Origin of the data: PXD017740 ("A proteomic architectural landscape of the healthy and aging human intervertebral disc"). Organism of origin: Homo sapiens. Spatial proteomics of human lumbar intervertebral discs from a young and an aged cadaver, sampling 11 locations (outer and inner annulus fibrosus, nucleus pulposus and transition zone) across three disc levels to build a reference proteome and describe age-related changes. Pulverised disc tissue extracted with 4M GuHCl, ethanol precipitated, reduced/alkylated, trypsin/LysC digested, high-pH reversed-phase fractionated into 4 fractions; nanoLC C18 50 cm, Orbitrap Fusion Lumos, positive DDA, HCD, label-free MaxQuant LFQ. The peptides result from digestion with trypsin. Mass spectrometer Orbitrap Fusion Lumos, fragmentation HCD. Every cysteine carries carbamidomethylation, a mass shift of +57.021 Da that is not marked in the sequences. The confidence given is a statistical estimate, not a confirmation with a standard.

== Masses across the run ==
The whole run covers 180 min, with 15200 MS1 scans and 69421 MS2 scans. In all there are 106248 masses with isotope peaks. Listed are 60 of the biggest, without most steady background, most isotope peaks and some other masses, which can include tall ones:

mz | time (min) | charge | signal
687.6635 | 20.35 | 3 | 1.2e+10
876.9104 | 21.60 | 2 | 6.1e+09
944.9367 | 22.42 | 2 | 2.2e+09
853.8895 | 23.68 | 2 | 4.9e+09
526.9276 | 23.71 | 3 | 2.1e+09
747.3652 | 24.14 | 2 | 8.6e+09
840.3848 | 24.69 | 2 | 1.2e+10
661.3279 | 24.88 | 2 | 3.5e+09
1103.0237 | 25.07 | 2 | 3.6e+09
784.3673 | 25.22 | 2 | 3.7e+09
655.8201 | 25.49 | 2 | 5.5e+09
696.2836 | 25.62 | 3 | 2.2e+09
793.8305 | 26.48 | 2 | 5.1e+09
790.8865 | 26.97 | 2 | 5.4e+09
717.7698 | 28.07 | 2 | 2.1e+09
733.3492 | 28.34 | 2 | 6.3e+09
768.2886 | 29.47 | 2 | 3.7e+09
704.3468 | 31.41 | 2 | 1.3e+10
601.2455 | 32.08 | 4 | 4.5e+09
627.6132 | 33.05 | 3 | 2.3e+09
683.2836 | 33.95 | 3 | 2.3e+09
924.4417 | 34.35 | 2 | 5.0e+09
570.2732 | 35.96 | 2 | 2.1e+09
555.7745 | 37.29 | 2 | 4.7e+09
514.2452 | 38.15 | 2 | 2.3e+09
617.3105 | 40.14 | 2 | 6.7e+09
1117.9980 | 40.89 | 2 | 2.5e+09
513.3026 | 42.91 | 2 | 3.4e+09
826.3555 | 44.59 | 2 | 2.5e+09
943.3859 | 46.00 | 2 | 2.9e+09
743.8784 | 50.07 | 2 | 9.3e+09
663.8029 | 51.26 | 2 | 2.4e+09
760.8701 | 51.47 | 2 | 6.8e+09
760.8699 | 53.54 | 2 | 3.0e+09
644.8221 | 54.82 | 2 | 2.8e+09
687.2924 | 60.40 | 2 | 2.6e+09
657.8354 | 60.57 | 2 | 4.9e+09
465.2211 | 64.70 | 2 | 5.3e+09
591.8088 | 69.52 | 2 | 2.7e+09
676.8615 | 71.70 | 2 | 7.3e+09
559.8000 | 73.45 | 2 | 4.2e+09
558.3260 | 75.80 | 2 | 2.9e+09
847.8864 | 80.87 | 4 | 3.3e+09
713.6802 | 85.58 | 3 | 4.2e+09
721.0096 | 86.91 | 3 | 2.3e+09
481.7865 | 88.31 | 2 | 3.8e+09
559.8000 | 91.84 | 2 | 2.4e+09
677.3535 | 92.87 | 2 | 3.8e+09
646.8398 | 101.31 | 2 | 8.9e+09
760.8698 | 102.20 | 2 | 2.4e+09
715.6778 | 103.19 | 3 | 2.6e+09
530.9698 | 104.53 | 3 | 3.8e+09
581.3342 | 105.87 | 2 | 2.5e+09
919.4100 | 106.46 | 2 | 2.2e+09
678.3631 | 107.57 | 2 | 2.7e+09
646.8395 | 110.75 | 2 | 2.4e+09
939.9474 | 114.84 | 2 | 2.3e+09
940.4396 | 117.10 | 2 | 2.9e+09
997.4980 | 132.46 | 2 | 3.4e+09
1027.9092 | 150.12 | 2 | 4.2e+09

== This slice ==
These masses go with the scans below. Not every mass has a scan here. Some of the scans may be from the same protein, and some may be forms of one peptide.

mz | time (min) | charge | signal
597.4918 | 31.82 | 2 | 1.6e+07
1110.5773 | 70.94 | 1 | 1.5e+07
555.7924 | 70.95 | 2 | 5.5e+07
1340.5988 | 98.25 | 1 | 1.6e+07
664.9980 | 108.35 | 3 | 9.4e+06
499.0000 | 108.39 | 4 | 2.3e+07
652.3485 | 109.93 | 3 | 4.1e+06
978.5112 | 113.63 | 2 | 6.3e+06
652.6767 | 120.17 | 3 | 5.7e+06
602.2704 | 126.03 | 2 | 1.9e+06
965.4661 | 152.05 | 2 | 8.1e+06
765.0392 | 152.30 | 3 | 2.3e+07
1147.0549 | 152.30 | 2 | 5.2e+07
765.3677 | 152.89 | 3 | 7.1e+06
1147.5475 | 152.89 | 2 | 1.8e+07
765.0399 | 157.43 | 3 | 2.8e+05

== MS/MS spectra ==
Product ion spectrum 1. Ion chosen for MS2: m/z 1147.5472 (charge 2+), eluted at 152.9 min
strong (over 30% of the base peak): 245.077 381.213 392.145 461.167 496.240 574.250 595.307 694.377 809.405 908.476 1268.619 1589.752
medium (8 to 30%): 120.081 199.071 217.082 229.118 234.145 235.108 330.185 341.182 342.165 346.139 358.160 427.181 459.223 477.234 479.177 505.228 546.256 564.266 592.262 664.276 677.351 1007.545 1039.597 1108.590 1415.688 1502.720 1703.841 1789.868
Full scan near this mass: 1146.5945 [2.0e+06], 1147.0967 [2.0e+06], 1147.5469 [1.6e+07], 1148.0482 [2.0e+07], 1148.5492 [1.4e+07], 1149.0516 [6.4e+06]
Plausible peptides:
#1 IN(deam)EFSISSFCTVVDVVN(deam)FSK | secure
Peak annotations: {"120.081": "immonium F", "217.082": "internal N(deam)E-CO", "229.118": "b2", "234.145": "y2", "235.108": "internal FS", "245.077": "internal N(deam)E", "358.160": "b3", "381.213": "y3", "392.145": "internal N(deam)EF", "477.234": "a4", "479.177": "internal N(deam)EFS", "496.240": "y4", "505.228": "b4", "564.266": "a5", "574.250": "b5-H2O", "592.262": "b5", "595.307": "y5", "677.351": "y6-NH3", "694.377": "y6", "809.405": "y7", "908.476": "y8", "1007.545": "y9", "1108.590": "y10", "1268.619": "y11", "1415.688": "y12", "1502.720": "y13", "1589.752": "y14", "1789.868": "y16"}

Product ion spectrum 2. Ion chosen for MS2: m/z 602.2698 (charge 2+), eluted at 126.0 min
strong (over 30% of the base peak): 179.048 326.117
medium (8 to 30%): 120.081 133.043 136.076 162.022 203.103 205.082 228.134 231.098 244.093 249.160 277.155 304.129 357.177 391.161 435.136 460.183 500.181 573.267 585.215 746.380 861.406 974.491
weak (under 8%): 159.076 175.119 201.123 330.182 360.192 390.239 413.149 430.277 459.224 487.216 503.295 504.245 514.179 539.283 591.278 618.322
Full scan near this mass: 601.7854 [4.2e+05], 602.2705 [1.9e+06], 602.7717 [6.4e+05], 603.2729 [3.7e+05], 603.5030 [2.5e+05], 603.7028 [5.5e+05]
Plausible peptides:
#1 INEFSISSFC | secure
Peak annotations: {"120.081": "immonium F", "133.043": "immonium C(cam)", "179.048": "y1", "201.123": "internal SI", "228.134": "b2", "244.093": "internal NE", "326.117": "y2", "357.177": "b3", "391.161": "internal NEF", "413.149": "y3", "487.216": "b4-NH3", "500.181": "y4", "504.245": "b4", "573.267": "b5-H2O", "591.278": "b5", "861.406": "b8-NH3"}

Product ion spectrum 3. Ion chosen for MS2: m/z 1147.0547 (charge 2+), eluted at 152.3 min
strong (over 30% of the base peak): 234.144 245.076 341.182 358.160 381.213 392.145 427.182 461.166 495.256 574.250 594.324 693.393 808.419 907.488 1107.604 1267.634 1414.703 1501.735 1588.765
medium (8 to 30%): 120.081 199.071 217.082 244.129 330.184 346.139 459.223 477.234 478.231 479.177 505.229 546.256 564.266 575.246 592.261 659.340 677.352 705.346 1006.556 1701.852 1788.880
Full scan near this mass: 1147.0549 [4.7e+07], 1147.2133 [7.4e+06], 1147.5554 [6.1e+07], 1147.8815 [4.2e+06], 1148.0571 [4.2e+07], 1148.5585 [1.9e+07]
Compared with scan 1, the neutral mass is about 0.99 Da lighter. Recurring here: scan 1's b3, b4, b5, y2 and y3. Moved by the same mass: that scan's y4 to 495.256, y5 to 594.324, y6 to 693.393, y7 to 808.419, y8 to 907.488.
Plausible peptides:
#1 IN(deam)EFSISSFCTVVDVVNFSK | secure
Peak annotations: {"120.081": "immonium F", "217.082": "internal N(deam)E-CO", "234.144": "y2", "245.076": "internal N(deam)E", "358.160": "b3", "381.213": "y3", "392.145": "internal N(deam)EF", "477.234": "a4", "478.231": "y4-NH3", "479.177": "internal N(deam)EFS", "495.256": "y4", "505.229": "b4", "564.266": "a5", "574.250": "b5-H2O", "592.261": "b5", "594.324": "y5", "677.352": "a6", "693.393": "y6", "705.346": "b6", "808.419": "y7", "907.488": "y8", "1006.556": "y9", "1107.604": "y10", "1267.634": "y11", "1414.703": "y12", "1501.735": "y13", "1588.765": "y14", "1701.852": "y15", "1788.880": "y16"}

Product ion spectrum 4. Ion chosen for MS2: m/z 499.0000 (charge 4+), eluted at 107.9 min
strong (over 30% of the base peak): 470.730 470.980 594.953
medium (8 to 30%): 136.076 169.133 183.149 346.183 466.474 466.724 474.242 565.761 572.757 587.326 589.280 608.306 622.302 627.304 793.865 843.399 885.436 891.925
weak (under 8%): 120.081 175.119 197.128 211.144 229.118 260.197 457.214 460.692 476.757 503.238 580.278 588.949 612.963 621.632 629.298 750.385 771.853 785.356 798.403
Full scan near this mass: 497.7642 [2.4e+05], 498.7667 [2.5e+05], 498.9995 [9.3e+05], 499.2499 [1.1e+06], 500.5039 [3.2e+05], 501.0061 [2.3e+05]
Plausible peptides:
#1 IPPVNTNLENLYLQGNR, carrying a calcium ion in place of two protons (+37.947 Da) at an undetermined site | probable
Peak annotations: {"136.076": "immonium Y", "175.119": "y1", "183.149": "a2", "211.144": "b2", "346.183": "y3", "457.214": "y4-NH3", "470.730": "y16(4+)", "470.980": "y16(4+)+i", "474.242": "y4", "572.757": "y9(2+)", "587.326": "y5", "629.298": "y10(2+)", "750.385": "y6", "785.356": "y13-NH3(2+)", "793.865": "y13(2+)", "843.399": "y14(2+)", "891.925": "y15(2+)"}

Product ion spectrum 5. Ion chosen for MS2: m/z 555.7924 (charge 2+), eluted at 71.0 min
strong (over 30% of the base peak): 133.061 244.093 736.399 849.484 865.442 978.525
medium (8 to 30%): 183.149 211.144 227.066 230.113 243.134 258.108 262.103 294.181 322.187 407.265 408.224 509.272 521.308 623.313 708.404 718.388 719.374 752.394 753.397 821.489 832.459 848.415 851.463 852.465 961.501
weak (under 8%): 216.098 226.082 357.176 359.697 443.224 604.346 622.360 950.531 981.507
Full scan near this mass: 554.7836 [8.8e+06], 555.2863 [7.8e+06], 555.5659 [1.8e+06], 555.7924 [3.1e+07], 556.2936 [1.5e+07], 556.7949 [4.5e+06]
Plausible peptides:
#1 IPPVNTNLEN | secure
Peak annotations: {"133.061": "y1", "183.149": "a2", "211.144": "b2", "216.098": "internal NT", "243.134": "internal LE", "244.093": "y2-H2O", "262.103": "y2", "294.181": "internal PPV", "357.176": "y3-H2O", "407.265": "b4", "408.224": "internal PPVN", "443.224": "internal NTNL", "509.272": "internal PPVNT", "521.308": "b5", "604.346": "b6-H2O", "622.360": "b6", "623.313": "internal PPVNTN", "708.404": "a7", "718.388": "b7-H2O", "719.374": "b7-NH3", "736.399": "b7", "821.489": "a8", "832.459": "b8-NH3", "849.484": "b8", "950.531": "a9", "961.501": "b9-NH3", "978.525": "b9"}

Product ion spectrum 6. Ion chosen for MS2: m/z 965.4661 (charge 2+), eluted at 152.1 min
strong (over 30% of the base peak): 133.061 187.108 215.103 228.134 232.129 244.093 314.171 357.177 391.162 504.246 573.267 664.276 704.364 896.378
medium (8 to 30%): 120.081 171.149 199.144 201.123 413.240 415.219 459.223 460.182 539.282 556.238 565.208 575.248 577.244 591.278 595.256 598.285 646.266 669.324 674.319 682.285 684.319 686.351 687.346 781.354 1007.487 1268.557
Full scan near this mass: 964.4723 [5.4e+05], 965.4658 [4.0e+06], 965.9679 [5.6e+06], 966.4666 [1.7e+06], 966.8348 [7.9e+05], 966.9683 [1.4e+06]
Against scan 2, the neutral mass is about 726.39 Da heavier. Recurring here: that scan's b2, b3, b4 and b5.
Plausible peptides:
#1 INEFSISSFCTVVDVVN | probable
Peak annotations: {"120.081": "immonium F", "133.061": "y1", "171.149": "internal VV-CO", "199.144": "internal VV", "201.123": "internal SI", "215.103": "y2-NH3", "228.134": "b2", "232.129": "y2", "244.093": "internal NE", "314.171": "y3-NH3", "357.177": "b3", "391.162": "internal NEF", "413.240": "internal VVDV", "415.219": "internal TVVD", "504.246": "b4", "573.267": "b5-H2O", "591.278": "b5", "686.351": "b6-H2O", "704.364": "b6", "1007.487": "b9-H2O", "1268.557": "b11-H2O"}

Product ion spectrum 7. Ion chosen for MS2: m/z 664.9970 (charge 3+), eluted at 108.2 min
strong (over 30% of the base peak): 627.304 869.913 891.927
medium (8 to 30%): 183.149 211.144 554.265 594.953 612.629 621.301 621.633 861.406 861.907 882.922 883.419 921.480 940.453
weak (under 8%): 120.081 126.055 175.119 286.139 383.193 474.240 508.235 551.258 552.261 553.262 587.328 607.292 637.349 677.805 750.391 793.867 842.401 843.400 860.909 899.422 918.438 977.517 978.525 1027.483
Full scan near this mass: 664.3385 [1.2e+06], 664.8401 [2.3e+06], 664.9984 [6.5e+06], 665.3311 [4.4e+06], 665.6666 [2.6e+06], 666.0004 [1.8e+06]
The same neutral mass as scan 4, at another charge and at about the same time. Recurring here: scan 4's b2, y1, y4, y5, y6, y13(2+), y14(2+) and y15(2+).
Plausible peptides:
#1 IPPVNTNLENLYLQGNR with a calcium ion in place of two protons (+37.947 Da) (unlocalised) | probable
Peak annotations: {"175.119": "y1", "183.149": "a2", "211.144": "b2", "474.240": "y4", "587.328": "y5", "594.953": "y15(3+)", "627.304": "y16(3+)", "677.805": "y11-NH3(2+)", "750.391": "y6", "793.867": "y13(2+)", "843.400": "y14(2+)", "882.922": "y15-H2O(2+)", "883.419": "y15-NH3(2+)", "891.927": "y15(2+)", "940.453": "y16(2+)", "977.517": "y8", "978.525": "y8+i"}

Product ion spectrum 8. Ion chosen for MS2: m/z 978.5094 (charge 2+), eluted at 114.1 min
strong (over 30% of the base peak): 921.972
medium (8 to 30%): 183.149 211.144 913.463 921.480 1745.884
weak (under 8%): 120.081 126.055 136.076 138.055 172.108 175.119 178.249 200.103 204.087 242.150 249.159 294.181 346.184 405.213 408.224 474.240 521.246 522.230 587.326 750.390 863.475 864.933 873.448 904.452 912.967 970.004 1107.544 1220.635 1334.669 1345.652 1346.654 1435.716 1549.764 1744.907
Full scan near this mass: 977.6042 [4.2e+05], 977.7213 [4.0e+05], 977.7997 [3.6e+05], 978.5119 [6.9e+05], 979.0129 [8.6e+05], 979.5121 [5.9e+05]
Compared with scan 7, the neutral mass is about 36.96 Da lighter. Recurring here: that scan's b2, y1, y4, y5 and y6. Moved by the same mass, divided by the ion's charge: scan 7's y15(2+) to 873.448, y16(2+) to 921.972.
Plausible peptides:
#1 IPPVNTNLEN(deam)LYLQGNR | secure
Peak annotations: {"136.076": "immonium Y", "175.119": "y1", "183.149": "a2", "211.144": "b2", "242.150": "internal LQ", "294.181": "internal PPV", "346.184": "y3", "405.213": "internal YLQ", "408.224": "internal PPVN", "474.240": "y4", "587.326": "y5", "750.390": "y6", "863.475": "y7", "864.933": "y15-NH3(2+)", "873.448": "y15(2+)", "912.967": "y16-H2O(2+)", "913.463": "y16-NH3(2+)", "921.972": "y16(2+)", "970.004": "prec-NH3(2+)", "1107.544": "y9", "1220.635": "y10", "1334.669": "y11", "1435.716": "y12", "1549.764": "y13", "1745.884": "y15"}

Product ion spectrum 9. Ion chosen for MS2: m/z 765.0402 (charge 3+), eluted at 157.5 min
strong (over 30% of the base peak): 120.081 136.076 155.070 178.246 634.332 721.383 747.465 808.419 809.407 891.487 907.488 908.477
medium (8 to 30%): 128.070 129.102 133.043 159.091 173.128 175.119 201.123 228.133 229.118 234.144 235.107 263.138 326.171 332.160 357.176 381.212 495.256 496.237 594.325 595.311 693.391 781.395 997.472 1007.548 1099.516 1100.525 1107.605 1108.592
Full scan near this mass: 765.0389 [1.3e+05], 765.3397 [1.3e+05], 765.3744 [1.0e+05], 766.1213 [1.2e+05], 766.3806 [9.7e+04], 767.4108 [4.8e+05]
Plausible peptides:
#1 IN(deam)EFSISSFCTVVDVVNFSK | outside chance
#2 INEFSISSFCTVVDVVNFSK isolated at M+1 | outside chance
#3 INEFSISSFCTVVDVVN(deam)FSK | outside chance
Peak annotations (best match): {"120.081": "immonium F", "129.102": "y1-H2O", "133.043": "immonium C(cam)", "201.123": "a2", "229.118": "b2", "234.144": "y2", "381.212": "y3", "495.256": "y4", "594.325": "y5", "693.391": "y6", "808.419": "y7", "907.488": "y8", "1107.605": "y10"}

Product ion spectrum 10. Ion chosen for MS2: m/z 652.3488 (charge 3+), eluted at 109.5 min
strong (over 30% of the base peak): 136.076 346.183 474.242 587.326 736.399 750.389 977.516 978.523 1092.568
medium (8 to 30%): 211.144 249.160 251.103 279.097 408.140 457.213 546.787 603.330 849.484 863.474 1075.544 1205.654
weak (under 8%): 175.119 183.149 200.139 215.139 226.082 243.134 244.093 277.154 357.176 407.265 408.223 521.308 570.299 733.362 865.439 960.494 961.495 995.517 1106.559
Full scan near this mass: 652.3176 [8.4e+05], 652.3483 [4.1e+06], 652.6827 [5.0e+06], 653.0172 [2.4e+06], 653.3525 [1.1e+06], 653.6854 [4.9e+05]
Compared with scan 8, the neutral mass is about 0.98 Da lighter. Shared peaks include scan 8's b2, y1, y3, y4, y5, y6 and y7. Moved by the same mass: that scan's y9 to 1106.559.
Plausible peptides:
#1 IPPVNTNLENLYLQGNR | secure
Peak annotations: {"136.076": "immonium Y", "175.119": "y1", "183.149": "a2", "211.144": "b2", "215.139": "internal LE-CO", "226.082": "internal EN-H2O", "243.134": "internal LE", "244.093": "internal EN", "249.160": "internal LY-CO", "277.154": "internal LY", "346.183": "y3", "357.176": "internal NLE", "407.265": "b4", "408.223": "internal PPVN", "457.213": "y4-NH3", "474.242": "y4", "521.308": "b5", "570.299": "y5-NH3", "587.326": "y5", "733.362": "y6-NH3", "736.399": "b7", "750.389": "y6", "849.484": "b8", "863.474": "y7", "960.494": "y8-NH3", "961.495": "b9-NH3", "977.516": "y8", "978.523": "b9", "1075.544": "b10-NH3", "1092.568": "b10", "1106.559": "y9", "1205.654": "b11"}

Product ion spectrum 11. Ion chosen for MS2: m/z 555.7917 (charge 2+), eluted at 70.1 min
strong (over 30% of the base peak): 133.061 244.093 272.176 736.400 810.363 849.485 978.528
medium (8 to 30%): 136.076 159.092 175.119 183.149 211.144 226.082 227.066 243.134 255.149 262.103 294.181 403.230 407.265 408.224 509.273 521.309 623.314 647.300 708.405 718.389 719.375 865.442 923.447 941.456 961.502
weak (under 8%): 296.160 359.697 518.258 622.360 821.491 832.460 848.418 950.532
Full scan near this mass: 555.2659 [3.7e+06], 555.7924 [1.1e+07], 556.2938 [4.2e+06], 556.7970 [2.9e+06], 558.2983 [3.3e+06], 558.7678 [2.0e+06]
The same precursor as scan 5. Recurring here: that scan's b4, b5, b6, b7, b8, b9, y1 and y2.
Plausible peptides:
#1 IPPVNTNLEN | secure
Peak annotations: {"133.061": "y1", "183.149": "a2", "211.144": "b2", "243.134": "internal LE", "244.093": "y2-H2O", "262.103": "y2", "294.181": "internal PPV", "407.265": "b4", "408.224": "internal PPVN", "509.273": "internal PPVNT", "521.309": "b5", "622.360": "b6", "623.314": "internal PPVNTN", "708.405": "a7", "718.389": "b7-H2O", "719.375": "b7-NH3", "736.400": "b7", "821.491": "a8", "832.460": "b8-NH3", "849.485": "b8", "950.532": "a9", "961.502": "b9-NH3", "978.528": "b9"}

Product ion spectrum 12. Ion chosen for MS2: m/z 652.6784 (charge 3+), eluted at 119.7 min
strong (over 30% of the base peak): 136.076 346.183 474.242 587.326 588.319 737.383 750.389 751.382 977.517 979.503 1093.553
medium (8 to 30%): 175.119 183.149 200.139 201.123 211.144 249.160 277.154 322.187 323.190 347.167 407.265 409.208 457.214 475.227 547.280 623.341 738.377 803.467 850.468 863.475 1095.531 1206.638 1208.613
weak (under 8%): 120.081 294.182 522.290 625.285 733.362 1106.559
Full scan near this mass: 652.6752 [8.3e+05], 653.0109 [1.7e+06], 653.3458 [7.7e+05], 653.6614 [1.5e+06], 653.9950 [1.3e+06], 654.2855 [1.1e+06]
The same neutral mass as scan 8, at another charge, but 6 min later. A modification may sit on another residue here, which would move the fragments between the two sites. Recurring here: that scan's b2, y1, y3, y4, y5, y6 and y7.
Plausible peptides:
#1 IPPVN(deam)TNLENLYLQGNR | probable
#2 IPPVNTN(deam)LENLYLQGNR | outside chance
Peak annotations (best match): {"136.076": "immonium Y", "175.119": "y1", "183.149": "a2", "211.144": "b2", "249.160": "internal LY-CO", "277.154": "internal LY", "294.182": "internal PPV", "346.183": "y3", "407.265": "b4", "409.208": "internal PPVN(deam)", "457.214": "y4-NH3", "474.242": "y4", "522.290": "b5", "587.326": "y5", "623.341": "b6", "733.362": "y6-NH3", "737.383": "b7", "750.389": "y6", "850.468": "b8", "863.475": "y7", "977.517": "y8", "979.503": "b9", "1093.553": "b10", "1106.559": "y9", "1206.638": "b11"}

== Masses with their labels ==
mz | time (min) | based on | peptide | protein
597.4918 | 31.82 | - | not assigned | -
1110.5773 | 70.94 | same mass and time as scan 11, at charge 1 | IPPVNTNLEN | FMOD
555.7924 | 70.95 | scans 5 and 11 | IPPVNTNLEN | FMOD
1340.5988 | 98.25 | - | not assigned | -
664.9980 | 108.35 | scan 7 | IPPVNTNLENLYLQGNR and a calcium ion in place of two protons (+37.947 Da), position not fixed by the fragments | FMOD
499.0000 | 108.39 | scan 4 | IPPVNTNLENLYLQGNR with a calcium ion in place of two protons (+37.947 Da) (unlocalised) | FMOD
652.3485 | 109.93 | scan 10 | IPPVNTNLENLYLQGNR | FMOD
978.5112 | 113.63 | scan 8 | IPPVNTNLEN(deam)LYLQGNR | FMOD
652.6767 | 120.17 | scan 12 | IPPVN(deam)TNLENLYLQGNR (site uncertain) | FMOD
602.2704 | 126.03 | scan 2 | INEFSISSFC | FMOD
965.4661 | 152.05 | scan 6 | INEFSISSFCTVVDVVN | FMOD
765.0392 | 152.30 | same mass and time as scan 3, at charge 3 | IN(deam)EFSISSFCTVVDVVNFSK | FMOD
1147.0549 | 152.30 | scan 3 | IN(deam)EFSISSFCTVVDVVNFSK | FMOD
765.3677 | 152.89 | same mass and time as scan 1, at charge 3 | IN(deam)EFSISSFCTVVDVVN(deam)FSK | FMOD
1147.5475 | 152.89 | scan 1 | IN(deam)EFSISSFCTVVDVVN(deam)FSK | FMOD
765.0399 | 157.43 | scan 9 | IN(deam)EFSISSFCTVVDVVNFSK (only a guess) | FMOD, if the peptide is right

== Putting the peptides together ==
- Scans 1, 2, 3, 4, 5, 6, 7, 8, 10, 11 and 12: 5 peptides of Fibromodulin (FMOD, Q06828). These scans cover residues 308-344 of its 376 residues. Scan 9 may belong here too.